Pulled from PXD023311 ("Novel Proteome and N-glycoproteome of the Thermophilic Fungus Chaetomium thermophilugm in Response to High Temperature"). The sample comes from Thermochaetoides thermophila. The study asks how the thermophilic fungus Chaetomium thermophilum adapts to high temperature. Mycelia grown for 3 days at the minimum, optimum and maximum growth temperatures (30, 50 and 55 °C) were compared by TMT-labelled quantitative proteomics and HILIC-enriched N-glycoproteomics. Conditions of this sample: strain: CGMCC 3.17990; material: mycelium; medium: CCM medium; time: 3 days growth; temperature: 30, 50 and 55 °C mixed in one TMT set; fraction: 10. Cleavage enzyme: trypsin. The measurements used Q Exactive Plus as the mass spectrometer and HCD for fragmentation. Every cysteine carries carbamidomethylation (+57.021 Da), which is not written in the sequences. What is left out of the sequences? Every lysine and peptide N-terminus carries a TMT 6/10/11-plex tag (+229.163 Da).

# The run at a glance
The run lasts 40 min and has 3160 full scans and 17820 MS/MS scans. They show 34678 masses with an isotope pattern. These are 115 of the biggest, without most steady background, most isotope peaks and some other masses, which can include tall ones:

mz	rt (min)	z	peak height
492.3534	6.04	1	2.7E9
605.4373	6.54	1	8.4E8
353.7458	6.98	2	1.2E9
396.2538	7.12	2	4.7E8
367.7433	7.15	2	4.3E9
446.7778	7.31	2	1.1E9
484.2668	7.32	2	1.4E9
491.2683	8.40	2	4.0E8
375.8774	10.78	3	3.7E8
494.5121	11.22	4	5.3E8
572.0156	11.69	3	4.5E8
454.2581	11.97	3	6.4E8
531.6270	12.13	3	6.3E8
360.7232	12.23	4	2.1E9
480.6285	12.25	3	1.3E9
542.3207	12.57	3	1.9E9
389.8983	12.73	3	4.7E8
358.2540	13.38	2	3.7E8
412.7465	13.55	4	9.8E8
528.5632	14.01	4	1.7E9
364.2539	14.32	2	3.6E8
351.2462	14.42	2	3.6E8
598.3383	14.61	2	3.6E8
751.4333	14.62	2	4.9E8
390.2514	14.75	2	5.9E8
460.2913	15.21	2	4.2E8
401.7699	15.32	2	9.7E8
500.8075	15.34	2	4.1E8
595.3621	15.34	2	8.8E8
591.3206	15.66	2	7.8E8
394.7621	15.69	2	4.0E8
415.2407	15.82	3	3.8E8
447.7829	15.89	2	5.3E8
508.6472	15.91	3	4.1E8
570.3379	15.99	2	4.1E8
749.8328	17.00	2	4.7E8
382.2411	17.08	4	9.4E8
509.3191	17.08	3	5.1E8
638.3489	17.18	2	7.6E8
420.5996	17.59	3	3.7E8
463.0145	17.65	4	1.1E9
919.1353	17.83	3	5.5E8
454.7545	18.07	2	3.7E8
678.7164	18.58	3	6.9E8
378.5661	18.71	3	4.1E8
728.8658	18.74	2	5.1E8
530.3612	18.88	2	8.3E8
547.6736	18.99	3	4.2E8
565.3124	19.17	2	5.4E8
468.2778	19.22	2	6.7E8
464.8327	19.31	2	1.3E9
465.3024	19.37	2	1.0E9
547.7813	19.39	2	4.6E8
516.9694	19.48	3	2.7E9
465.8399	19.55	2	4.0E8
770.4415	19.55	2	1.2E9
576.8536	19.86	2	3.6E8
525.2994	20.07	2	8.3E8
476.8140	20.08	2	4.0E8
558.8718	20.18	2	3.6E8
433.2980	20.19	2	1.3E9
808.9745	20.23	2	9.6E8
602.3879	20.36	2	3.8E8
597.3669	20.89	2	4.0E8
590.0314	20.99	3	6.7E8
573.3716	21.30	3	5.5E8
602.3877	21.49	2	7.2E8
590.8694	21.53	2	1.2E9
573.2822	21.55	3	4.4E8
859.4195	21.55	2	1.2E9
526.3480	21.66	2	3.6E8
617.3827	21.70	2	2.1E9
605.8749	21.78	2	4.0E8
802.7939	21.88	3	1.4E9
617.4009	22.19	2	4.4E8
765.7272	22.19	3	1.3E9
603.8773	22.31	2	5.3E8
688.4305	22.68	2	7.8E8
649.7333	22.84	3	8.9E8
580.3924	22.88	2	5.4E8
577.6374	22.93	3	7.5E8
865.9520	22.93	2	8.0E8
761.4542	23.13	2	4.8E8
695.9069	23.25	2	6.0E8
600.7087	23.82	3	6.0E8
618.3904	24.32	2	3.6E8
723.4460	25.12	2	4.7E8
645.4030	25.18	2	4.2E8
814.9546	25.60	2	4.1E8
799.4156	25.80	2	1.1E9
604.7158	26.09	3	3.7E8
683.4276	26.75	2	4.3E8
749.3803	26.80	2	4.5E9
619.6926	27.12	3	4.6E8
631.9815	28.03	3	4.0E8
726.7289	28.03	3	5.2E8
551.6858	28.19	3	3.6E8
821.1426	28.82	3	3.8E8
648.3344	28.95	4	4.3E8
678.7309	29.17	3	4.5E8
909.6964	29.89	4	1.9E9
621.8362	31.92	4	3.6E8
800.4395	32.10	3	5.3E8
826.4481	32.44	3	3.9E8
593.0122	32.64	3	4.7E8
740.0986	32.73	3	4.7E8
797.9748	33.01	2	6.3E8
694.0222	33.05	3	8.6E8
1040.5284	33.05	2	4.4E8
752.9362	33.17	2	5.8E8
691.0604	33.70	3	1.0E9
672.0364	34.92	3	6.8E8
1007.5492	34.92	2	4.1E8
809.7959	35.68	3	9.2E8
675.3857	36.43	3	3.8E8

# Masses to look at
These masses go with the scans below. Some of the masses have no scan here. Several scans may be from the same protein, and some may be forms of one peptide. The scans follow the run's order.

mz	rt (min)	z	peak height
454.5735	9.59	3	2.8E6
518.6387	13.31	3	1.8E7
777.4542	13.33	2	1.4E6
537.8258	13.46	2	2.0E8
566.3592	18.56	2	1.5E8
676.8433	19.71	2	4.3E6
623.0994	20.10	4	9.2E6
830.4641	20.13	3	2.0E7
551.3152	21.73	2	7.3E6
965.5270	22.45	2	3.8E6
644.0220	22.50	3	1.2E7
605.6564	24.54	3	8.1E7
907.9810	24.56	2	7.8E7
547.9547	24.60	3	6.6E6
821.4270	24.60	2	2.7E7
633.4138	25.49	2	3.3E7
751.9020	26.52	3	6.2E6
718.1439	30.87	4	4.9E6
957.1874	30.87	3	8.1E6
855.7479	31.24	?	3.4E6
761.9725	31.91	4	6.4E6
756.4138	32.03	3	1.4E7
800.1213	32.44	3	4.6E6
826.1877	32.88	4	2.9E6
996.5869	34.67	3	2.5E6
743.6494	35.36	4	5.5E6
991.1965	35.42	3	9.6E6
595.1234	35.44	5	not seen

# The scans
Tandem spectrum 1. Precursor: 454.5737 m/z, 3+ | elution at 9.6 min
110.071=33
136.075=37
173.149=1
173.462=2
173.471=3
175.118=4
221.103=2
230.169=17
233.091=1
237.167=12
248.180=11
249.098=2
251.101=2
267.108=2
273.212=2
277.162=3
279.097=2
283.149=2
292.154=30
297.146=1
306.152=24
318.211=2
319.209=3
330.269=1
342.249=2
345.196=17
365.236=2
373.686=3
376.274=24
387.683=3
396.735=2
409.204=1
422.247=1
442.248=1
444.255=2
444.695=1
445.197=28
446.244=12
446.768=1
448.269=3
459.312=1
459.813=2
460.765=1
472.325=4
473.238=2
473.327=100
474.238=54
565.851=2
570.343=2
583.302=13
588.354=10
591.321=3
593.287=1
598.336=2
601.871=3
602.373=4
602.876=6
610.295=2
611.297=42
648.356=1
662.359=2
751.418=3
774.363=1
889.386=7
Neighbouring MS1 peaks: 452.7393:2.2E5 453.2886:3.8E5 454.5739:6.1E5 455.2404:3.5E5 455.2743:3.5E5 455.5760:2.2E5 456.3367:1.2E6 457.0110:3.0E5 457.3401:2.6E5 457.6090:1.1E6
Candidate: DEHYDPK
Estimated probability: 99%
Other contenders: none
Protein: glutaryl-CoA dehydrogenase (ETF) (CTHT_0016680, G0S2B8, Chaetomium thermophilum)
Peak assignments: 110.071 is immonium H; 136.075 is immonium Y; 230.169 is whole tag; 237.167 is y2++; 249.098 is EH-H2O internal; 251.101 is YD-CO internal; 267.108 is EH internal; 279.097 is YD internal; 297.146 is b3-H2O++; 306.152 is b3++; 345.196 is b1; 376.274 is y1; 387.683 is b4++; 445.197 is b5++; 446.244 is a2; 473.327 is y2; 474.238 is b2; 570.343 is y3-H2O; 583.302 is a3; 588.354 is y3; 593.287 is b3-H2O; 611.297 is b3; 751.418 is y4; 774.363 is b4; 889.386 is b5

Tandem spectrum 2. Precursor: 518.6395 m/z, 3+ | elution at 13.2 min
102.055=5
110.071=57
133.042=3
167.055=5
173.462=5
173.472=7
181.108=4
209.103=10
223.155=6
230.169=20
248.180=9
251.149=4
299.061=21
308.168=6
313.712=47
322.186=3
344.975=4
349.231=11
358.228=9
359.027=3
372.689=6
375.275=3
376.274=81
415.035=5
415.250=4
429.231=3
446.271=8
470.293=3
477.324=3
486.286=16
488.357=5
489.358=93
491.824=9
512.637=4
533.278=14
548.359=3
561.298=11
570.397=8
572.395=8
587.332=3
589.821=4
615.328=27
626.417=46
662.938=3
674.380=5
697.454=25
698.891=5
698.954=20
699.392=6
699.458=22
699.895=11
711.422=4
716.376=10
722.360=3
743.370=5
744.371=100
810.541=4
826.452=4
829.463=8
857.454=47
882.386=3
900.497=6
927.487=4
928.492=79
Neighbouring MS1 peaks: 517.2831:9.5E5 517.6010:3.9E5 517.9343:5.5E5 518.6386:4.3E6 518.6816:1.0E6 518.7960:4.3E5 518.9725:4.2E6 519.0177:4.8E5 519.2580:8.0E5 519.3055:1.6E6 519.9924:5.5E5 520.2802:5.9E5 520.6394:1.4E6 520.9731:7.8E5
Candidate: QQEEIAHIK
Estimated probability: 99%
Other contenders: none
Protein: Putative ABC transporter protein (CTHT_0068740, G0SH54, Chaetomium thermophilum)
Peak assignments: 102.055 is immonium E; 110.071 is immonium H; 181.108 is AH-CO internal; 209.103 is AH internal; 223.155 is HI-CO internal; 230.169 is whole tag; 251.149 is HI internal; 313.712 is y3++; 322.186 is IAH internal; 349.231 is y4++; 358.228 is b1; 376.274 is y1; 470.293 is y6++; 486.286 is b2; 489.358 is y2; 512.637 is precursor-H2O+++; 533.278 is b7++; 587.332 is a3; 589.821 is b8++; 615.328 is b3; 626.417 is y3; 697.454 is y4; 716.376 is a4; 744.371 is b4; 810.541 is y5; 829.463 is a5; 857.454 is b5; 900.497 is a6; 928.492 is b6

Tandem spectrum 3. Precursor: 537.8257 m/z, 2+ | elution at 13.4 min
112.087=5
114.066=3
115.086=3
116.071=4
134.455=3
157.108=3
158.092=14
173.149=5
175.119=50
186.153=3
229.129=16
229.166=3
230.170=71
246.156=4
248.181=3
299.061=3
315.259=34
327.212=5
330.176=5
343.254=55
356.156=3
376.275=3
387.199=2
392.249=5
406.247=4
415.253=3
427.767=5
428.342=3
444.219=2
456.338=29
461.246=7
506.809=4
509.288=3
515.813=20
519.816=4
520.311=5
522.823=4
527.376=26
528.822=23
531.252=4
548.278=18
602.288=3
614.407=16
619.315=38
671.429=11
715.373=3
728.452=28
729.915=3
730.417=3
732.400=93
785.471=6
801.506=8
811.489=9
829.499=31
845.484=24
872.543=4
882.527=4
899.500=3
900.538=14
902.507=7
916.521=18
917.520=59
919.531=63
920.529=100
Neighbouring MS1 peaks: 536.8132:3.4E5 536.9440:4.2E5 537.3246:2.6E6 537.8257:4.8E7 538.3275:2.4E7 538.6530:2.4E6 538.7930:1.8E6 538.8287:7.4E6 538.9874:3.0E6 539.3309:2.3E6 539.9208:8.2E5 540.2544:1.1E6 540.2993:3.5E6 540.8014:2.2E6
Candidate: ILASGGTAR
Estimated probability: 99%
Other contenders: none
Protein: Putative bifunctional purine biosynthesis protein (CTHT_0057880, G0SCN7, Chaetomium thermophilum)
Peak assignments: 112.087 is immonium R-NH3; 157.108 is y1-H2O; 158.092 is y1-NH3; 175.119 is y1; 229.129 is y2-NH3; 230.170 is whole tag; 246.156 is y2; 315.259 is a1; 330.176 is y3-NH3; 343.254 is b1; 387.199 is y4-NH3; 428.342 is a2; 444.219 is y5-NH3; 456.338 is b2; 461.246 is y5; 527.376 is b3; 528.822 is precursor-H2O++; 531.252 is y6-NH3; 548.278 is y6; 602.288 is y7-NH3; 614.407 is b4; 619.315 is y7; 671.429 is b5; 715.373 is y8-NH3; 728.452 is b6; 732.400 is y8; 801.506 is a7; 811.489 is b7-H2O; 829.499 is b7; 872.543 is a8; 882.527 is b8-H2O; 900.538 is b8

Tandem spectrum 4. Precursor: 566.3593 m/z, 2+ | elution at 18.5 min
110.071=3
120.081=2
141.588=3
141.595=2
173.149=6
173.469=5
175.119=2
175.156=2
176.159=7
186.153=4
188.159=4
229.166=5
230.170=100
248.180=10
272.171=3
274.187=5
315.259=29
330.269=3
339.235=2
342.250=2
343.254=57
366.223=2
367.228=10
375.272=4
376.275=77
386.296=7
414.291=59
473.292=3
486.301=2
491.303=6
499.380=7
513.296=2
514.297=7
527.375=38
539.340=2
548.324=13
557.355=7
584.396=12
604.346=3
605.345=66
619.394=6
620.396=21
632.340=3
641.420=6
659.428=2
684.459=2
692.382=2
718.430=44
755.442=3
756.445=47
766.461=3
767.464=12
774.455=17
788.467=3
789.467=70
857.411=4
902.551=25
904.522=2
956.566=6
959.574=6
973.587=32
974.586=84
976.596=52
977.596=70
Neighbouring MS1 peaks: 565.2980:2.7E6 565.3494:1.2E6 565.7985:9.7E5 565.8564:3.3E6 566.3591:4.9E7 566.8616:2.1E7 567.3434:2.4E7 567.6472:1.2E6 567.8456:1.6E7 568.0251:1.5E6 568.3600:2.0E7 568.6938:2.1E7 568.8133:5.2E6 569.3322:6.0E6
Candidate: LALGGDK
Estimated probability: 99%
Other contenders: none
Protein: Probable Xaa-Pro aminopeptidase P (CTHT_0022480, G0S4E0, Chaetomium thermophilum)
Peak assignments: 230.170 is whole tag; 315.259 is a1; 343.254 is b1; 376.275 is y1; 386.296 is a2; 414.291 is b2; 473.292 is y2-H2O; 491.303 is y2; 499.380 is a3; 527.375 is b3; 548.324 is y3; 557.355 is precursor-H2O++; 584.396 is b4; 605.345 is y4; 641.420 is b5; 718.430 is y5; 756.445 is b6; 789.467 is y6

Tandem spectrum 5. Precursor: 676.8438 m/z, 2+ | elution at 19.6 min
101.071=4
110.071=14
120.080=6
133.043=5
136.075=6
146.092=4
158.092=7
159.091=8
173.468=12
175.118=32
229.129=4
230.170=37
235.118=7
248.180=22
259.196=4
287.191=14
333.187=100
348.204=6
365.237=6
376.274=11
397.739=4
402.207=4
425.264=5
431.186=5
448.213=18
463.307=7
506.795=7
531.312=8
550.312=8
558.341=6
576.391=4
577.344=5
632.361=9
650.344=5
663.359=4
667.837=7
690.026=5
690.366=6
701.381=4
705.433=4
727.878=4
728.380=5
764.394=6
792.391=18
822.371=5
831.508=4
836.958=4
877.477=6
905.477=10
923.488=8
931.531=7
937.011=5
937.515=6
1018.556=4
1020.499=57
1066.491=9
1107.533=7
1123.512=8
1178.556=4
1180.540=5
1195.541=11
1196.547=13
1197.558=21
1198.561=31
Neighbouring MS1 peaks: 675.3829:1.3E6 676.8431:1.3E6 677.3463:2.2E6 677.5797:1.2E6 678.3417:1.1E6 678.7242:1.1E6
Candidate: GPFTCLN[+0.9840]SAR
Estimated probability: 99%
Other contenders: none
Protein: glutaryl-CoA dehydrogenase (ETF) (CTHT_0016680, G0S2B8, Chaetomium thermophilum)
Peak assignments: 120.080 is immonium F; 133.043 is immonium C(cam); 158.092 is y1-NH3; 175.118 is y1; 229.129 is y2-NH3; 230.170 is whole tag; 259.196 is a1; 287.191 is b1; 333.187 is y3; 431.186 is y4-NH3; 448.213 is y4; 531.312 is b3; 632.361 is b4; 667.837 is precursor-H2O++; 764.394 is a5; 792.391 is b5; 822.371 is y7; 877.477 is a6; 905.477 is b6; 1020.499 is b7; 1066.491 is y9; 1107.533 is b8; 1178.556 is b9

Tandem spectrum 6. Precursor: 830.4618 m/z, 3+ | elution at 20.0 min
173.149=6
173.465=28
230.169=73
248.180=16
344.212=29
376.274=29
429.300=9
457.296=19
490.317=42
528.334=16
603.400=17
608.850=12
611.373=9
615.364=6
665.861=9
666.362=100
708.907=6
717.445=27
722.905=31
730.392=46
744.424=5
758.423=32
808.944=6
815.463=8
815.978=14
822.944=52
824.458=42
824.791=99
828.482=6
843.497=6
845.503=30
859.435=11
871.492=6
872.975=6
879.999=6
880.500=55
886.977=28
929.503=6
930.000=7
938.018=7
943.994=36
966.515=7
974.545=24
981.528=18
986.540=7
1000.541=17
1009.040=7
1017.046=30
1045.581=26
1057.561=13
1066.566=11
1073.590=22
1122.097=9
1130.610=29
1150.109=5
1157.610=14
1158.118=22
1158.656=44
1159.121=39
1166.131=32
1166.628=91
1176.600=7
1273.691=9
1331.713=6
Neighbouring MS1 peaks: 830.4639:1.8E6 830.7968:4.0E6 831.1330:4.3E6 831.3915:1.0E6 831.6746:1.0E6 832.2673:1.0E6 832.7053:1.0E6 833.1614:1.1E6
Candidate: NLASDEKDLAEQNINK
Estimated probability: 99%
Other contenders: none
Protein: Putative bifunctional purine biosynthesis protein (CTHT_0057880, G0SCN7, Chaetomium thermophilum)
Peak assignments: 230.169 is whole tag; 344.212 is b1; 376.274 is y1; 429.300 is a2; 457.296 is b2; 490.317 is y2; 528.334 is b3; 603.400 is y3; 608.850 is b7++; 615.364 is b4; 666.362 is b8++; 717.445 is y4; 722.905 is b9++; 730.392 is b5; 758.423 is b10++; 815.978 is y10++; 822.944 is b11++; 824.458 is precursor-H2O+++; 824.791 is precursor-NH3+++; 828.482 is y5-NH3; 845.503 is y5; 859.435 is b6; 871.492 is y11-H2O++; 880.500 is y11++; 886.977 is b12++; 929.503 is y12-NH3++; 930.000 is y12-NH3++ isotope; 938.018 is y12++; 943.994 is b13++; 974.545 is y6; 981.528 is y13++; 1000.541 is b14++; 1017.046 is y14++; 1045.581 is y7; 1057.561 is b15++; 1073.590 is y15++; 1158.656 is y8; 1273.691 is y9; 1331.713 is b8

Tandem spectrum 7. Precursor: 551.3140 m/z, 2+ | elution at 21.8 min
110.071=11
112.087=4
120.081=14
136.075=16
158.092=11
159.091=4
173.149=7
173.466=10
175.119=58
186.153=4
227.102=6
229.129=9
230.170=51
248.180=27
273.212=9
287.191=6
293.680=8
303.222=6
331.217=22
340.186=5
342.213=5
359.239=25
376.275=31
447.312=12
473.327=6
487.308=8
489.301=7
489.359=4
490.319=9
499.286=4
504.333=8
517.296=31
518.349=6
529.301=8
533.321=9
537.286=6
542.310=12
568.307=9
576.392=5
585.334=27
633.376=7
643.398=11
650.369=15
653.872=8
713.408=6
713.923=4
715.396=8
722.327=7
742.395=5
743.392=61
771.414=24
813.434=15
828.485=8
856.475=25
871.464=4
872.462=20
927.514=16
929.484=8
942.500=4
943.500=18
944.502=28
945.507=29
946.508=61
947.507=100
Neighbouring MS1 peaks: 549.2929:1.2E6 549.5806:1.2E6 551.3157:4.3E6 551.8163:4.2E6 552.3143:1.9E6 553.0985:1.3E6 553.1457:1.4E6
Candidate: TWPELAR
Estimated probability: 98%
Other contenders: none
Protein: D-amino-acid oxidase-like protein (CTHT_0037050, G0S7P3, Chaetomium thermophilum)
Peak assignments: 112.087 is immonium R-NH3; 158.092 is y1-NH3; 159.091 is immonium W; 175.119 is y1; 229.129 is y2-NH3; 230.170 is whole tag; 303.222 is a1; 331.217 is b1; 340.186 is PEL internal; 342.213 is y3-NH3; 359.239 is y3; 489.301 is a2; 499.286 is b2-H2O; 517.296 is b2; 542.310 is precursor-H2O++; 568.307 is y5-NH3; 585.334 is y5; 715.396 is a4; 743.392 is b4; 771.414 is y6; 828.485 is a5; 856.475 is b5; 927.514 is b6

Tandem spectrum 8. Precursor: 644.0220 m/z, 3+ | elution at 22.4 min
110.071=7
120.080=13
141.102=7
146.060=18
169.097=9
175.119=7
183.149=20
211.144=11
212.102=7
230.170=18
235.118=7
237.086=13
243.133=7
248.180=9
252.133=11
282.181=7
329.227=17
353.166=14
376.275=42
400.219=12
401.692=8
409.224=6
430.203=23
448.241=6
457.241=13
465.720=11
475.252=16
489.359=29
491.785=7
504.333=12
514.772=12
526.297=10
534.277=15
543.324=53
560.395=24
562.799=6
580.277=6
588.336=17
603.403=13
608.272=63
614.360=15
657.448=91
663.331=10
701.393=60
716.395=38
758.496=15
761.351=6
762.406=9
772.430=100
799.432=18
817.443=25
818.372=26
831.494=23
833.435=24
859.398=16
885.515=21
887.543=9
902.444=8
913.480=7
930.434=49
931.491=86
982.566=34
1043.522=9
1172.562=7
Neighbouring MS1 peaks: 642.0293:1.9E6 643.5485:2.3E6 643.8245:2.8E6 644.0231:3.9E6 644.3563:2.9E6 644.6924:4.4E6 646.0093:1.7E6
Candidate: SMCPPGALETPAIK
Estimated probability: 99%
Other contenders: none
Protein: glutaryl-CoA dehydrogenase (ETF) (CTHT_0016680, G0S2B8, Chaetomium thermophilum)
Peak assignments: 230.170 is whole tag; 252.133 is PPG internal; 282.181 is PAI internal; 329.227 is y4++; 376.275 is y1; 448.241 is b2; 489.359 is y2; 560.395 is y3; 580.277 is a3; 608.272 is b3; 657.448 is y4; 758.496 is y5; 859.398 is b6; 887.543 is y6; 902.444 is a7; 930.434 is b7; 1043.522 is b8; 1172.562 is b9

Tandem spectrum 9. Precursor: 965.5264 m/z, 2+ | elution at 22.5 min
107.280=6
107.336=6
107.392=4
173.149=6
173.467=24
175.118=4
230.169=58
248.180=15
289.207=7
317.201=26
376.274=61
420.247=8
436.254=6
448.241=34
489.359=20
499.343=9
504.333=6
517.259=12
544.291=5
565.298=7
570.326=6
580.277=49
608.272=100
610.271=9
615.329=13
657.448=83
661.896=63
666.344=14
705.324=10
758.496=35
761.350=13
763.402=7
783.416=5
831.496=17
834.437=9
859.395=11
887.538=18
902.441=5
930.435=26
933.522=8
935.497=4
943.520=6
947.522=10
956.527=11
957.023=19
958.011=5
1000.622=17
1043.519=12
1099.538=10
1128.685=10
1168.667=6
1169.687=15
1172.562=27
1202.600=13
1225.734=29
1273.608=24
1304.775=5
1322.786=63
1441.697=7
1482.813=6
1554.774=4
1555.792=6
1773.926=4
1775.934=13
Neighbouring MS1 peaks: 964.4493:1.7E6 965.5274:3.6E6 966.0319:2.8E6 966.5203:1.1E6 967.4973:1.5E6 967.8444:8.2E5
Same neutral mass as scan 8, in a different charge state and at about the same time. Shared peaks include that scan's b7, b8, b9, y1, y2, y4, y5 and y6.
Candidate: SMCPPGALETPAIK
Estimated probability: 99%
Other contenders: none
Protein: glutaryl-CoA dehydrogenase (ETF) (CTHT_0016680, G0S2B8, Chaetomium thermophilum)
Peak assignments: 230.169 is whole tag; 289.207 is a1; 317.201 is b1; 376.274 is y1; 420.247 is a2; 436.254 is PPGAL internal; 448.241 is b2; 489.359 is y2; 565.298 is PPGALE internal; 580.277 is a3; 608.272 is b3; 657.448 is y4; 661.896 is y11++; 705.324 is b4; 758.496 is y5; 859.395 is b6; 887.538 is y6; 902.441 is a7; 930.435 is b7; 956.527 is precursor-H2O++; 957.023 is precursor-NH3++; 1000.622 is y7; 1043.519 is b8; 1128.685 is y9; 1172.562 is b9; 1225.734 is y10; 1273.608 is b10; 1304.775 is y11-H2O; 1322.786 is y11; 1441.697 is b12; 1482.813 is y12; 1554.774 is b13

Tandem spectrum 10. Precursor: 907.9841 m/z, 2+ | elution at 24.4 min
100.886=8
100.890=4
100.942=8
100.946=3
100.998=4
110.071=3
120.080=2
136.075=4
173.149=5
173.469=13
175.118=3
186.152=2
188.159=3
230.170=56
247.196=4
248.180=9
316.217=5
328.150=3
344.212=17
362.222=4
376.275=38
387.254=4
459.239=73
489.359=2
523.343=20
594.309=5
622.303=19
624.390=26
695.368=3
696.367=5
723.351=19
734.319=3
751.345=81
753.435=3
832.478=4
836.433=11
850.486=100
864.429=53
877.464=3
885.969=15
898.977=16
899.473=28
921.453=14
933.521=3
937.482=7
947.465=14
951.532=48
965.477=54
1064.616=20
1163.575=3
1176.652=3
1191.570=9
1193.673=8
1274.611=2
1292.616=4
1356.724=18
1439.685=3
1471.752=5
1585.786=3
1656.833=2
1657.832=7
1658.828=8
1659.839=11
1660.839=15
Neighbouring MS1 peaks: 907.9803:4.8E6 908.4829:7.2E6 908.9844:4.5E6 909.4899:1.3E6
Candidate: NDYEITPETFK
Estimated probability: 99%
Other contenders: none
Protein: Putative bifunctional purine biosynthesis protein (CTHT_0057880, G0SCN7, Chaetomium thermophilum)
Peak assignments: 120.080 is immonium F; 136.075 is immonium Y; 230.170 is whole tag; 316.217 is a1; 328.150 is TPE internal; 344.212 is b1; 376.275 is y1; 459.239 is b2; 523.343 is y2; 594.309 is a3; 622.303 is b3; 624.390 is y3; 723.351 is a4; 734.319 is b4-NH3; 751.345 is b4; 753.435 is y4; 832.478 is y5-H2O; 836.433 is a5; 850.486 is y5; 864.429 is b5; 898.977 is precursor-H2O++; 899.473 is precursor-NH3++; 933.521 is y6-H2O; 937.482 is a6; 947.465 is b6-H2O; 951.532 is y6; 965.477 is b6; 1064.616 is y7; 1163.575 is a8; 1191.570 is b8; 1274.611 is b9-H2O; 1292.616 is b9; 1356.724 is y9; 1439.685 is b10; 1471.752 is y10

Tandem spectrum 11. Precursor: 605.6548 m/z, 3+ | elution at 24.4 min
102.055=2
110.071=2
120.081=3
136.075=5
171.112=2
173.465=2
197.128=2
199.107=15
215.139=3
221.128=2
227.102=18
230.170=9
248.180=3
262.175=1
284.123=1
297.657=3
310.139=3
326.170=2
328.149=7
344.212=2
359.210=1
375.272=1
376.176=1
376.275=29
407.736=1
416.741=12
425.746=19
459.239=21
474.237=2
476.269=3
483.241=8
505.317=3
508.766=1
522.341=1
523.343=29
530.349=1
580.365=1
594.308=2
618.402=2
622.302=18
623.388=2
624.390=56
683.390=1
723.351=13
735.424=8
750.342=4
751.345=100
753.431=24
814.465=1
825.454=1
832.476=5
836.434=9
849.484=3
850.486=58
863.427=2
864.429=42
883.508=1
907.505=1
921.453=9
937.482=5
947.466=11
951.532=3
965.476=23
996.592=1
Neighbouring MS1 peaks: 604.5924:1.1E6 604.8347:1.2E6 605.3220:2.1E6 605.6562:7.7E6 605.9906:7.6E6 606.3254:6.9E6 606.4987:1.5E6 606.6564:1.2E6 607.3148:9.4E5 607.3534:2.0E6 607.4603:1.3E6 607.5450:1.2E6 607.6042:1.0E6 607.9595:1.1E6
Same neutral mass as scan 10, at another charge and at about the same time. Recurring here: that scan's b5, b6, y1, y2, y3, y4, y5 and y6.
Candidate: NDYEITPETFK
Estimated probability: 99%
Other contenders: none
Protein: Putative bifunctional purine biosynthesis protein (CTHT_0057880, G0SCN7, Chaetomium thermophilum)
Peak assignments: 102.055 is immonium E; 120.081 is immonium F; 136.075 is immonium Y; 171.112 is TP-CO internal; 197.128 is IT-H2O internal; 199.107 is TP internal; 215.139 is IT internal; 227.102 is PE internal; 230.170 is whole tag; 262.175 is y2++; 310.139 is TPE-H2O internal; 328.149 is TPE internal; 344.212 is b1; 376.275 is y1; 416.741 is y5-H2O++; 425.746 is y5++; 459.239 is b2; 476.269 is y6++; 523.343 is y2; 594.308 is a3; 622.302 is b3; 624.390 is y3; 723.351 is a4; 735.424 is y4-H2O; 751.345 is b4; 753.431 is y4; 832.476 is y5-H2O; 836.434 is a5; 850.486 is y5; 864.429 is b5; 937.482 is a6; 947.466 is b6-H2O; 951.532 is y6; 965.476 is b6

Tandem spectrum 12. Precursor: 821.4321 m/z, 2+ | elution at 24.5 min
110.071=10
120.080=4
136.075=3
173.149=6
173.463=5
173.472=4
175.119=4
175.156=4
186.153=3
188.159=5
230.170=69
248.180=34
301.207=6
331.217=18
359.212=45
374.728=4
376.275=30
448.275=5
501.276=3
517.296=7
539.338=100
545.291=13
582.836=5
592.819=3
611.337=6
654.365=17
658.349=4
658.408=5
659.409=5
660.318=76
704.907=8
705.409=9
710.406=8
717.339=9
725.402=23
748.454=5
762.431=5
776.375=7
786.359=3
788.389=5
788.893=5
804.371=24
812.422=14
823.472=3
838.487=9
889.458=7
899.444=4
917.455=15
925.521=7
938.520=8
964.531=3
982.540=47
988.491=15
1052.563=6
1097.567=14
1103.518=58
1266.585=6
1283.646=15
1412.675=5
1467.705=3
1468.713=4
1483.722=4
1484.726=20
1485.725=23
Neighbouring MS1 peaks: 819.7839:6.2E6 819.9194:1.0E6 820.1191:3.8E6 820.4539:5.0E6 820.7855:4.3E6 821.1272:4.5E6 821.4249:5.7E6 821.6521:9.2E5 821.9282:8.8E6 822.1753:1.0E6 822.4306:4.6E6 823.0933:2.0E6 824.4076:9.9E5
Candidate: EWDGSIADYK
Estimated probability: 99%
Other contenders: none
Protein: Putative ABC transporter protein (CTHT_0068740, G0SH54, Chaetomium thermophilum)
Peak assignments: 136.075 is immonium Y; 230.170 is whole tag; 331.217 is a1; 359.212 is b1; 376.275 is y1; 517.296 is a2; 539.338 is y2; 545.291 is b2; 654.365 is y3; 660.318 is b3; 717.339 is b4; 725.402 is y4; 776.375 is a5; 786.359 is b5-H2O; 804.371 is b5; 812.422 is precursor-H2O++; 838.487 is y5; 889.458 is a6; 899.444 is b6-H2O; 917.455 is b6; 925.521 is y6; 964.531 is y7-H2O; 982.540 is y7; 988.491 is b7; 1097.567 is y8; 1103.518 is b8; 1266.585 is b9; 1283.646 is y9

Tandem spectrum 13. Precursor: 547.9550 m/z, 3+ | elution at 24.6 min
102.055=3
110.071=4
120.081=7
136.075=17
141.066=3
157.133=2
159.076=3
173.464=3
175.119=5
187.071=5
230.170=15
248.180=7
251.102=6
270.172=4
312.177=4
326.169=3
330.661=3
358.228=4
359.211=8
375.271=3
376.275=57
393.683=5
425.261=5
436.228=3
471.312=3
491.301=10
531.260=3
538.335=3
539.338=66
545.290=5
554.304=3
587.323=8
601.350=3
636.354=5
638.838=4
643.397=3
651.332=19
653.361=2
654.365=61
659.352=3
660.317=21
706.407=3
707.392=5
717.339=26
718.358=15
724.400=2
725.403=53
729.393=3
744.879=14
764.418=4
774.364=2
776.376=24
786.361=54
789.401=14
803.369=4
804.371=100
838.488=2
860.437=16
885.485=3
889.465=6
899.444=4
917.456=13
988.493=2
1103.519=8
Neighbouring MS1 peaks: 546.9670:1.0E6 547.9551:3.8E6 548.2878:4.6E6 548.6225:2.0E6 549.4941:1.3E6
The same neutral mass as scan 12, in a different charge state and at about the same time. The peaks in common include scan 12's b6, b7, b8, y1, y2, y3, y4 and y5.
Candidate: EWDGSIADYK
Estimated probability: 99%
Other contenders: none
Protein: Putative ABC transporter protein (CTHT_0068740, G0SH54, Chaetomium thermophilum)
Peak assignments: 102.055 is immonium E; 136.075 is immonium Y; 159.076 is AD-CO internal; 187.071 is AD internal; 230.170 is whole tag; 270.172 is y2++; 359.211 is b1; 376.275 is y1; 539.338 is y2; 545.290 is b2; 636.354 is y3-H2O; 654.365 is y3; 660.317 is b3; 707.392 is y4-H2O; 717.339 is b4; 725.403 is y4; 776.376 is a5; 786.361 is b5-H2O; 804.371 is b5; 838.488 is y5; 889.465 is a6; 899.444 is b6-H2O; 917.456 is b6; 988.493 is b7; 1103.519 is b8

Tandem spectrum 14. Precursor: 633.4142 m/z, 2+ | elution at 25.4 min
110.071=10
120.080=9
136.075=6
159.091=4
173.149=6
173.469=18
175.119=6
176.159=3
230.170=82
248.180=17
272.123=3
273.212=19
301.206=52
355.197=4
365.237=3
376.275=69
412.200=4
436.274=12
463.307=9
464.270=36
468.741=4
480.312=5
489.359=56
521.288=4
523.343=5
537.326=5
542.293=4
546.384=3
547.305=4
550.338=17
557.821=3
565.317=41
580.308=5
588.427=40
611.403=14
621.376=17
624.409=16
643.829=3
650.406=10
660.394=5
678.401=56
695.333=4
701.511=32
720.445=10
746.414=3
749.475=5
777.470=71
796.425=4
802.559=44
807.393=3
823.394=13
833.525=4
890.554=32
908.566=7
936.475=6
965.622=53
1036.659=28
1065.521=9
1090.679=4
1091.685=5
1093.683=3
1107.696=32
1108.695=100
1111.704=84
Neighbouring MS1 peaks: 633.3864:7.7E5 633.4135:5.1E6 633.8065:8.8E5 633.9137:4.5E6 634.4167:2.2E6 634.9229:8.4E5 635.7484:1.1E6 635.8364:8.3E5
Candidate: AYTLVLK
Estimated probability: 99%
Other contenders: none
Protein: Probable Xaa-Pro aminopeptidase P (CTHT_0022480, G0S4E0, Chaetomium thermophilum)
Peak assignments: 136.075 is immonium Y; 230.170 is whole tag; 273.212 is a1; 301.206 is b1; 376.275 is y1; 436.274 is a2; 464.270 is b2; 489.359 is y2; 537.326 is a3; 547.305 is b3-H2O; 565.317 is b3; 588.427 is y3; 624.409 is precursor-H2O++; 650.406 is a4; 660.394 is b4-H2O; 678.401 is b4; 701.511 is y4; 749.475 is a5; 777.470 is b5; 802.559 is y5; 890.554 is b6; 965.622 is y6

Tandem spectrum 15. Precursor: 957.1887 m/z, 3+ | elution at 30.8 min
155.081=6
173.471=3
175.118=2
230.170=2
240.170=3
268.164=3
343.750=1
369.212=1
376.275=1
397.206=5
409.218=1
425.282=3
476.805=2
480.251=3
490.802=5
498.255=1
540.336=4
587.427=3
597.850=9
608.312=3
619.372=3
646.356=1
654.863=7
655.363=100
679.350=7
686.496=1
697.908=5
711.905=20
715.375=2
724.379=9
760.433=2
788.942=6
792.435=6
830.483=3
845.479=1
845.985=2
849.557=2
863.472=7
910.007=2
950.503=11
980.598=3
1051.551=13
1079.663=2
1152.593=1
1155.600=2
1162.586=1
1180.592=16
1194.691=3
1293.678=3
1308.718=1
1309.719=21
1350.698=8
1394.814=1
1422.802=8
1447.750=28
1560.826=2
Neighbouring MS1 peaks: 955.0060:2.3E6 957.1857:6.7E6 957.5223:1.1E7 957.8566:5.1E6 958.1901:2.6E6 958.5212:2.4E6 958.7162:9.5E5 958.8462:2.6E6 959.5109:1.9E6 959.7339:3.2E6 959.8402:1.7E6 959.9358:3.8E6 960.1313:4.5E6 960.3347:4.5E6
Candidate: KVYMVDDIPGIETSALAQAYAR
Estimated probability: 99%
Other contenders: none
Protein: Putative bifunctional purine biosynthesis protein (CTHT_0057880, G0SCN7, Chaetomium thermophilum)
Peak assignments: 155.081 is PG internal; 175.118 is y1; 230.170 is whole tag; 268.164 is IPG internal; 343.750 is b2++; 397.206 is PGIE internal; 409.218 is y3; 425.282 is b3++; 480.251 is y4; 490.802 is b4++; 498.255 is PGIET internal; 540.336 is b5++; 587.427 is b1; 597.850 is b6++; 608.312 is y5; 646.356 is b7-H2O++; 655.363 is b7++; 679.350 is y6; 686.496 is b2; 711.905 is b8++; 715.375 is y14-H2O++; 724.379 is y14++; 760.433 is b9++; 788.942 is b10++; 792.435 is y7; 845.479 is b11++; 845.985 is b11++ isotope; 849.557 is b3; 863.472 is y8; 910.007 is b12++; 950.503 is y9; 980.598 is b4; 1051.551 is y10; 1079.663 is b5; 1162.586 is y11-H2O; 1180.592 is y11; 1194.691 is b6; 1293.678 is y12; 1309.719 is b7; 1350.698 is y13; 1394.814 is a8; 1422.802 is b8; 1447.750 is y14; 1560.826 is y15

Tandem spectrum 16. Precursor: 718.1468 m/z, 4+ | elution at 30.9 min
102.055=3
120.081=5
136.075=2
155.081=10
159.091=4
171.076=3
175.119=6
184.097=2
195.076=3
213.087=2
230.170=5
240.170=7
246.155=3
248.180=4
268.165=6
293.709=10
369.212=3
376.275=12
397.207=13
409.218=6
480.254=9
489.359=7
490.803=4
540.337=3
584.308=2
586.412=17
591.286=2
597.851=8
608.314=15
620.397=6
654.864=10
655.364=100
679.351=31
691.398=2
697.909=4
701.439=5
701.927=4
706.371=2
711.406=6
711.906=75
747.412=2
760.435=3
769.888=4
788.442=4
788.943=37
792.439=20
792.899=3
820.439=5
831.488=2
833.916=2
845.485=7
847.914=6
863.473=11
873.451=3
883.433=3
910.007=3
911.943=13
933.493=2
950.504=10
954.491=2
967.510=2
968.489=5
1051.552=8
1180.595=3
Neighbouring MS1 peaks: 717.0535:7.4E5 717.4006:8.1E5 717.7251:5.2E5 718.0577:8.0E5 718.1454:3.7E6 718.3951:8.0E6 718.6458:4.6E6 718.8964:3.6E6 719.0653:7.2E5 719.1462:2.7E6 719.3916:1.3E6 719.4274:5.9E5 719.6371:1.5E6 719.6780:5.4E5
Same neutral mass as scan 15, at another charge and at about the same time. The peaks in common include scan 15's y4, y5, y6, y7, y8, y9, y10 and y11.
Candidate: KVYMVDDIPGIETSALAQAYAR
Estimated probability: 90%
Other contenders: none
Protein: Putative bifunctional purine biosynthesis protein (CTHT_0057880, G0SCN7, Chaetomium thermophilum)
Peak assignments: 102.055 is immonium E; 136.075 is immonium Y; 155.081 is PG internal; 175.119 is y1; 230.170 is whole tag; 246.155 is y2; 268.165 is IPG internal; 397.207 is PGIE internal; 409.218 is y3; 480.254 is y4; 490.803 is b4++; 540.337 is b5++; 591.286 is y5-NH3; 597.851 is b6++; 608.314 is y5; 655.364 is b7++; 679.351 is y6; 711.906 is b8++; 760.435 is b9++; 788.943 is b10++; 792.439 is y7; 845.485 is b11++; 863.473 is y8; 910.007 is b12++; 950.504 is y9; 1051.552 is y10; 1180.595 is y11

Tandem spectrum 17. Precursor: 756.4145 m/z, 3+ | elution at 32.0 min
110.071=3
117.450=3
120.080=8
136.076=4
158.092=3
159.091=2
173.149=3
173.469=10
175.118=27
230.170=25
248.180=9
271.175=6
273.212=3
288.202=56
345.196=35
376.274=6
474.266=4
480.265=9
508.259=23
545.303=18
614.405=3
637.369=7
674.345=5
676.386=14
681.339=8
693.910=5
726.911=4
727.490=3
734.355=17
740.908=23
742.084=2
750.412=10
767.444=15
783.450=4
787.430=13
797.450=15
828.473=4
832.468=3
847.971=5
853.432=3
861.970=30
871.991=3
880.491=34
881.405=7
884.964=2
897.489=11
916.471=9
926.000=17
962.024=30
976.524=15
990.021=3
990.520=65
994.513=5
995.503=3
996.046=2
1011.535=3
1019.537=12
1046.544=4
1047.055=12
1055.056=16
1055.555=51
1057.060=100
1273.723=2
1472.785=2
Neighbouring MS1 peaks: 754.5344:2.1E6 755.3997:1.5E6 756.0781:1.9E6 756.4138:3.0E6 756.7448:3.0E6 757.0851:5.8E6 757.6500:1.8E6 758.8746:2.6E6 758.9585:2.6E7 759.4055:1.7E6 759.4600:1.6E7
Candidate: DYPEFLKELEAGEIR
Estimated probability: 99%
Other contenders: none
Protein: Putative bifunctional purine biosynthesis protein (CTHT_0057880, G0SCN7, Chaetomium thermophilum)
Peak assignments: 120.080 is immonium F; 136.076 is immonium Y; 158.092 is y1-NH3; 175.118 is y1; 230.170 is whole tag; 271.175 is y2-NH3; 288.202 is y2; 345.196 is b1; 474.266 is y4; 480.265 is a2; 508.259 is b2; 545.303 is y5; 637.369 is y9++; 674.345 is y6; 676.386 is b7++; 693.910 is y10++; 734.355 is b4; 740.908 is b8++; 750.412 is precursor-H2O+++; 767.444 is y11++; 787.430 is y7; 797.450 is b9++; 861.970 is b10++; 880.491 is y13++; 897.489 is b11++; 916.471 is y8; 926.000 is b12++; 962.024 is y14++; 990.520 is b13++; 994.513 is b6; 1047.055 is b14++; 1273.723 is y9

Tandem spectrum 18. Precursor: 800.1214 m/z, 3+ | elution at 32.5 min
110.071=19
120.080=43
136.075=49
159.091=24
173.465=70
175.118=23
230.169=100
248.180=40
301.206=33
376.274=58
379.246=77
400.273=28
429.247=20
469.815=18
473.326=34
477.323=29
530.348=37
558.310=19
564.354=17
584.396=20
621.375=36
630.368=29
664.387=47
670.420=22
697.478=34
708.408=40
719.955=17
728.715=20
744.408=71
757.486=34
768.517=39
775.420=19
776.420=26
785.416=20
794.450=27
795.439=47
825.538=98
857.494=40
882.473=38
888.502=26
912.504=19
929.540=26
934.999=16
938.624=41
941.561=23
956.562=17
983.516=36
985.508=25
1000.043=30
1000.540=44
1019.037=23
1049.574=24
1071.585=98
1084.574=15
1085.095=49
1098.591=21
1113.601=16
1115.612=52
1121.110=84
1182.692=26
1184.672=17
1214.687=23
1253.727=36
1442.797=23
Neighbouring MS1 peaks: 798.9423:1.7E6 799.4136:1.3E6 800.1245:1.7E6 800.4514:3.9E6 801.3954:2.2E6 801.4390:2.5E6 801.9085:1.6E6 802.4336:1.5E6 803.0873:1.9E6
Candidate: no confident match

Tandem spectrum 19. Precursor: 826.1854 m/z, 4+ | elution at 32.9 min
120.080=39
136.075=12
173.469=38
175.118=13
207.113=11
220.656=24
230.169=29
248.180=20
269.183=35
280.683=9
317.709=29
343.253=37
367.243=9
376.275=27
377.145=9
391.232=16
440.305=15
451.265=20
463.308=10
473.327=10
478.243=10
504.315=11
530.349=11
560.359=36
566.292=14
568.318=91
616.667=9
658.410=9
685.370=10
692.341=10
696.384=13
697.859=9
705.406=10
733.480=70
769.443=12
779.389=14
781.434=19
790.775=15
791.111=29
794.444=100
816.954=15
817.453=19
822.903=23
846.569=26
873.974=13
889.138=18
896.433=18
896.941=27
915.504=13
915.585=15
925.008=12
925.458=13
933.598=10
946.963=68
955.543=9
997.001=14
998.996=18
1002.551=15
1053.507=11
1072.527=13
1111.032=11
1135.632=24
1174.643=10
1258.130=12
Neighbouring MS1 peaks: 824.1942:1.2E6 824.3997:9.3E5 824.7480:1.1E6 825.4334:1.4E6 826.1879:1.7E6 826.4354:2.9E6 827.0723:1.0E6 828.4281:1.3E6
Candidate: LPPPVLSFDNVTFSYSGDPKDDLYR as its M+1 isotope
Estimated probability: 99%
Other contenders: none
Protein: Putative ABC transporter protein (CTHT_0068740, G0SH54, Chaetomium thermophilum)
Peak assignments: 120.080 is immonium F; 136.075 is immonium Y; 175.118 is y1; 230.169 is whole tag; 343.253 is b1; 377.145 is FDN internal; 391.232 is PPPV internal; 440.305 is b2; 451.265 is y3; 504.315 is PPPVL internal; 566.292 is y4; 568.318 is y7++; 685.370 is DPKD internal; 697.859 is y10++; 733.480 is b5; 779.389 is y11++; 822.903 is y12++; 846.569 is b6; 896.433 is y13++; 896.941 is y13++ isotope; 915.585 is b7-H2O; 933.598 is b7; 946.963 is y14++; 1053.507 is y16++; 1111.032 is y17++; 1135.632 is y7

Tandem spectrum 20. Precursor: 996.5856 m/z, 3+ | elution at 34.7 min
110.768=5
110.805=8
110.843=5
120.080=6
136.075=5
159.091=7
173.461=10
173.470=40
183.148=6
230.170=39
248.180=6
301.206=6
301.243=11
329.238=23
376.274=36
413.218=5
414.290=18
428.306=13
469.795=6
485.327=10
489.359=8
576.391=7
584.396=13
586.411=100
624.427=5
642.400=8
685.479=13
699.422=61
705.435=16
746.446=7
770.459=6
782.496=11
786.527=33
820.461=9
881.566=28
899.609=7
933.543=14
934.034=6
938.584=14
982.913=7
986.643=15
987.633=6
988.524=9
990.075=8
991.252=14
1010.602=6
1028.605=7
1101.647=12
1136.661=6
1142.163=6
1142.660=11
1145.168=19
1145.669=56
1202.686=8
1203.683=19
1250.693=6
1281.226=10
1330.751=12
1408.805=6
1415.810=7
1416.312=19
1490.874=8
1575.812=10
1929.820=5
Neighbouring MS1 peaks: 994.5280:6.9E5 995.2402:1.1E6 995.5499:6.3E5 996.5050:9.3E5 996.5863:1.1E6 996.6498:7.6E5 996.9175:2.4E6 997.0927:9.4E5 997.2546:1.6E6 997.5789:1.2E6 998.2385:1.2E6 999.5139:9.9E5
Candidate: VVGVDPTLISSTVAEKLDESIK
Estimated probability: 99%
Other contenders: none
Protein: Probable Xaa-Pro aminopeptidase P (CTHT_0022480, G0S4E0, Chaetomium thermophilum)
Peak assignments: 230.170 is whole tag; 301.243 is a1; 329.238 is b1; 376.274 is y1; 428.306 is b2; 485.327 is b3; 489.359 is y2; 576.391 is y3; 584.396 is b4; 699.422 is b5; 705.435 is y4; 820.461 is y5; 933.543 is y6; 1010.602 is b8; 1136.661 is y17-NH3++; 1142.163 is b18++; 1142.660 is b18++ isotope; 1145.168 is y17++; 1202.686 is y18++; 1490.874 is y9

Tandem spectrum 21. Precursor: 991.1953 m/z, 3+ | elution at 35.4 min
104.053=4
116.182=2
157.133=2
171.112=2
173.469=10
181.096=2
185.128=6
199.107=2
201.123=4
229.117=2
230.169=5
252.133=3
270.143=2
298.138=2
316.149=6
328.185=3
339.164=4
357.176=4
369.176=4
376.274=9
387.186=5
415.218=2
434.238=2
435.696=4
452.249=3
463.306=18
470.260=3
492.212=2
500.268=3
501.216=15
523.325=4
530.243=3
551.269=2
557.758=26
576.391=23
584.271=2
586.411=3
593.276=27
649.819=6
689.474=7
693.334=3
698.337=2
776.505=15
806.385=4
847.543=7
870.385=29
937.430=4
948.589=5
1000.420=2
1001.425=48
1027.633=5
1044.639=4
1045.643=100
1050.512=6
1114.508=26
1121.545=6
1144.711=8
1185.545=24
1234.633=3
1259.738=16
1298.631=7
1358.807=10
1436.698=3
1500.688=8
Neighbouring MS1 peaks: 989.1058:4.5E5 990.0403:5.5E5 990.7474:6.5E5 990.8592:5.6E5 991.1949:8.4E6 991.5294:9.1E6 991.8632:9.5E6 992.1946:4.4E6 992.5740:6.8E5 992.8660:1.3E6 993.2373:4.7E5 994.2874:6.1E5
Candidate: M[+15.9949]SSFGDMIALSDIVDVPTASIISK
Estimated probability: 99%
Other contenders: none
Protein: Putative bifunctional purine biosynthesis protein (CTHT_0057880, G0SCN7, Chaetomium thermophilum)
Peak assignments: 104.053 is immonium M; 157.133 is IA-CO internal; 171.112 is PT-CO internal; 181.096 is PT-H2O internal; 185.128 is IA internal; 199.107 is PT internal; 201.123 is LS internal; 229.117 is DI internal; 230.169 is whole tag; 252.133 is PTA-H2O internal; 270.143 is PTA internal; 298.138 is LSD-H2O internal; 316.149 is LSD internal; 328.185 is DIV internal; 357.176 is PTAS internal; 376.274 is y1; 387.186 is ALSD internal; 415.218 is SDIV internal; 463.306 is y2; 470.260 is PTASI internal; 523.325 is y8++; 551.269 is b3; 576.391 is y3; 689.474 is y4; 698.337 is b4; 776.505 is y5; 806.385 is b6-CH4SO; 847.543 is y6; 870.385 is b6; 937.430 is b7-CH4SO; 948.589 is y7; 1001.425 is b7; 1027.633 is y8-H2O; 1045.643 is y8; 1050.512 is b8-CH4SO; 1114.508 is b8; 1121.545 is b9-CH4SO; 1144.711 is y9; 1185.545 is b9; 1234.633 is b10-CH4SO; 1259.738 is y10; 1298.631 is b10; 1358.807 is y11; 1436.698 is b12-CH4SO; 1500.688 is b12

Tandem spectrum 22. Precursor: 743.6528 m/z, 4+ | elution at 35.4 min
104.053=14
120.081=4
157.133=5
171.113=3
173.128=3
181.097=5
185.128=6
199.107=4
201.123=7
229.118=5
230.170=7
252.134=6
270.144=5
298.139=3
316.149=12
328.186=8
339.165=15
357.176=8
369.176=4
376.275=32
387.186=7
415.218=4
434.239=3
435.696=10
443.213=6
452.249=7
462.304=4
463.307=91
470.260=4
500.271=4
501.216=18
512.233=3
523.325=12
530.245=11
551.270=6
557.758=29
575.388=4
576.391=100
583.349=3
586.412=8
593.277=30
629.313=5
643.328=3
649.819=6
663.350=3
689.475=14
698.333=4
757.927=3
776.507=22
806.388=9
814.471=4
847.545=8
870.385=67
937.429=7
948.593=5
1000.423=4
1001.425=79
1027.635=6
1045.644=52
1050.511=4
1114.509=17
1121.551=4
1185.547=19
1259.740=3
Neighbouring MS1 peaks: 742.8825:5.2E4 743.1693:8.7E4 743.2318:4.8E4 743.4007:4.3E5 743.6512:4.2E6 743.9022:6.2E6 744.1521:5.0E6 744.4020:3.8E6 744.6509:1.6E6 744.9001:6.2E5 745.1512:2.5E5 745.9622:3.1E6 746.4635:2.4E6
The same neutral mass as scan 21, in a different charge state and at about the same time. Recurring here: that scan's y3, y4, y5, y6, y7, y8, y8++ and y10.
Candidate: M[+15.9949]SSFGDMIALSDIVDVPTASIISK
Estimated probability: 90%
Other contenders: none
Protein: Putative bifunctional purine biosynthesis protein (CTHT_0057880, G0SCN7, Chaetomium thermophilum)
Peak assignments: 104.053 is immonium M; 120.081 is immonium F; 157.133 is IA-CO internal; 171.113 is PT-CO internal; 173.128 is LS-CO internal; 181.097 is PT-H2O internal; 185.128 is IA internal; 199.107 is PT internal; 201.123 is LS internal; 229.118 is DI internal; 230.170 is whole tag; 252.134 is PTA-H2O internal; 270.144 is PTA internal; 298.139 is LSD-H2O internal; 316.149 is LSD internal; 328.186 is DIV internal; 357.176 is PTAS internal; 376.275 is y1; 387.186 is ALSD internal; 415.218 is SDIV internal; 443.213 is DIVD internal; 463.307 is y2; 470.260 is PTASI internal; 523.325 is y8++; 551.270 is b3; 576.391 is y3; 583.349 is PTASII internal; 689.475 is y4; 698.333 is b4; 776.507 is y5; 806.388 is b6-CH4SO; 847.545 is y6; 870.385 is b6; 937.429 is b7-CH4SO; 948.593 is y7; 1001.425 is b7; 1027.635 is y8-H2O; 1045.644 is y8; 1050.511 is b8-CH4SO; 1114.509 is b8; 1121.551 is b9-CH4SO; 1185.547 is b9; 1259.740 is y10

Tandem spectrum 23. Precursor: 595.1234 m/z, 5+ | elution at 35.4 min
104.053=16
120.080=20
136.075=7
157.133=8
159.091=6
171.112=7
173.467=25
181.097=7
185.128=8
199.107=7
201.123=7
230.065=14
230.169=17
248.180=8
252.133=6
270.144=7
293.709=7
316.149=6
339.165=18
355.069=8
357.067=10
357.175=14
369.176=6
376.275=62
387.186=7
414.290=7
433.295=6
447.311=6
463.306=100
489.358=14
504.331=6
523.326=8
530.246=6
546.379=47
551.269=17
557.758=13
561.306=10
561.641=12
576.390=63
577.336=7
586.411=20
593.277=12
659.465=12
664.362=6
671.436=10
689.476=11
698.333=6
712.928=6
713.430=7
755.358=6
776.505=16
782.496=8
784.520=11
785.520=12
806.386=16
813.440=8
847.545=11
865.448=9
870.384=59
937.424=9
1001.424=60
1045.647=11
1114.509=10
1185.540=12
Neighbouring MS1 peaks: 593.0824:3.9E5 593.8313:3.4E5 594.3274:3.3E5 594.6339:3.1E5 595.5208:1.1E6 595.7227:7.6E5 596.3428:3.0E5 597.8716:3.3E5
Same neutral mass as scan 22, at another charge and at about the same time. Shared peaks include that scan's y1, y2, y3, y4, y5, y6, y8 and y8++.
Candidate: M[+15.9949]SSFGDMIALSDIVDVPTASIISK
Estimated probability: 90%
Other contenders: none
Protein: Putative bifunctional purine biosynthesis protein (CTHT_0057880, G0SCN7, Chaetomium thermophilum)
Peak assignments: 104.053 is immonium M; 120.080 is immonium F; 157.133 is IA-CO internal; 171.112 is PT-CO internal; 181.097 is PT-H2O internal; 185.128 is IA internal; 199.107 is PT internal; 201.123 is LS internal; 230.169 is whole tag; 252.133 is PTA-H2O internal; 270.144 is PTA internal; 316.149 is LSD internal; 357.175 is PTAS internal; 376.275 is y1; 387.186 is ALSD internal; 463.306 is y2; 523.326 is y8++; 551.269 is b3; 576.390 is y3; 689.476 is y4; 698.333 is b4; 755.358 is b5; 776.505 is y5; 806.386 is b6-CH4SO; 847.545 is y6; 870.384 is b6; 937.424 is b7-CH4SO; 1001.424 is b7; 1045.647 is y8; 1114.509 is b8; 1185.540 is b9

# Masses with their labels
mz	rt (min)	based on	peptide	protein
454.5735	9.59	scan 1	DEHYDPK	glutaryl-CoA dehydrogenase (ETF) (G0S2B8)
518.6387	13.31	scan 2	QQEEIAHIK	Putative ABC transporter protein (G0SH54)
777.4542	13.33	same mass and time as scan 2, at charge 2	QQEEIAHIK	Putative ABC transporter protein (G0SH54)
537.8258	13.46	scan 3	ILASGGTAR	Putative bifunctional purine biosynthesis protein (G0SCN7)
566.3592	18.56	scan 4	LALGGDK	Probable Xaa-Pro aminopeptidase P (G0S4E0)
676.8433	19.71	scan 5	GPFTCLN[+0.9840]SAR	glutaryl-CoA dehydrogenase (ETF) (G0S2B8)
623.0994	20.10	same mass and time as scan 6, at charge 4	NLASDEKDLAEQNINK	Putative bifunctional purine biosynthesis protein (G0SCN7)
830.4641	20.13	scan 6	NLASDEKDLAEQNINK	Putative bifunctional purine biosynthesis protein (G0SCN7)
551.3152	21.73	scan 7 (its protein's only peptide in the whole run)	TWPELAR	D-amino-acid oxidase-like protein (G0S7P3) (rests on one peptide)
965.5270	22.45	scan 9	SMCPPGALETPAIK	glutaryl-CoA dehydrogenase (ETF) (G0S2B8)
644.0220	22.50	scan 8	SMCPPGALETPAIK	glutaryl-CoA dehydrogenase (ETF) (G0S2B8)
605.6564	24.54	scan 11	NDYEITPETFK	Putative bifunctional purine biosynthesis protein (G0SCN7)
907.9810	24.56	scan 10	NDYEITPETFK	Putative bifunctional purine biosynthesis protein (G0SCN7)
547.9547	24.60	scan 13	EWDGSIADYK	Putative ABC transporter protein (G0SH54)
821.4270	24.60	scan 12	EWDGSIADYK	Putative ABC transporter protein (G0SH54)
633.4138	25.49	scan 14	AYTLVLK	Probable Xaa-Pro aminopeptidase P (G0S4E0)
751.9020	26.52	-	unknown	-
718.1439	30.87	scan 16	KVYMVDDIPGIETSALAQAYAR	Putative bifunctional purine biosynthesis protein (G0SCN7)
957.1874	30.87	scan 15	KVYMVDDIPGIETSALAQAYAR	Putative bifunctional purine biosynthesis protein (G0SCN7)
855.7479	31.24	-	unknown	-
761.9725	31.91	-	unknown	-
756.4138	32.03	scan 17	DYPEFLKELEAGEIR	Putative bifunctional purine biosynthesis protein (G0SCN7)
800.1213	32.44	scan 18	unknown	-
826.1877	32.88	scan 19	LPPPVLSFDNVTFSYSGDPKDDLYR as its M+1 isotope	Putative ABC transporter protein (G0SH54)
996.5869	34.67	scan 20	VVGVDPTLISSTVAEKLDESIK	Probable Xaa-Pro aminopeptidase P (G0S4E0)
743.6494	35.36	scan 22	M[+15.9949]SSFGDMIALSDIVDVPTASIISK	Putative bifunctional purine biosynthesis protein (G0SCN7)
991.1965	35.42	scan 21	M[+15.9949]SSFGDMIALSDIVDVPTASIISK	Putative bifunctional purine biosynthesis protein (G0SCN7)
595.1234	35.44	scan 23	M[+15.9949]SSFGDMIALSDIVDVPTASIISK	Putative bifunctional purine biosynthesis protein (G0SCN7)

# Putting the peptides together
- Scans 1, 5, 8 and 9: 3 peptides of glutaryl-CoA dehydrogenase (ETF) (CTHT_0016680, G0S2B8, Chaetomium thermophilum). These scans cover residues 76-82, 230-243 and 277-286 of its 428 residues.
- Scans 2, 12, 13 and 19: 3 peptides of Putative ABC transporter protein (CTHT_0068740, G0SH54, Chaetomium thermophilum). These scans cover residues 340-348, 399-423 and 603-612 of its 625 residues.
- Scans 3, 6, 10, 11, 15, 16, 17, 21, 22 and 23: 6 peptides of Putative bifunctional purine biosynthesis protein (CTHT_0057880, G0SCN7, Chaetomium thermophilum). These scans cover residues 31-39, 80-95, 150-164, 283-304, 311-334 and 390-400 of its 593 residues.
- Scans 4, 14 and 20: 3 peptides of Probable Xaa-Pro aminopeptidase P (CTHT_0022480, G0S4E0, Chaetomium thermophilum). These scans cover residues 210-231, 394-400 and 539-545 of its 714 residues.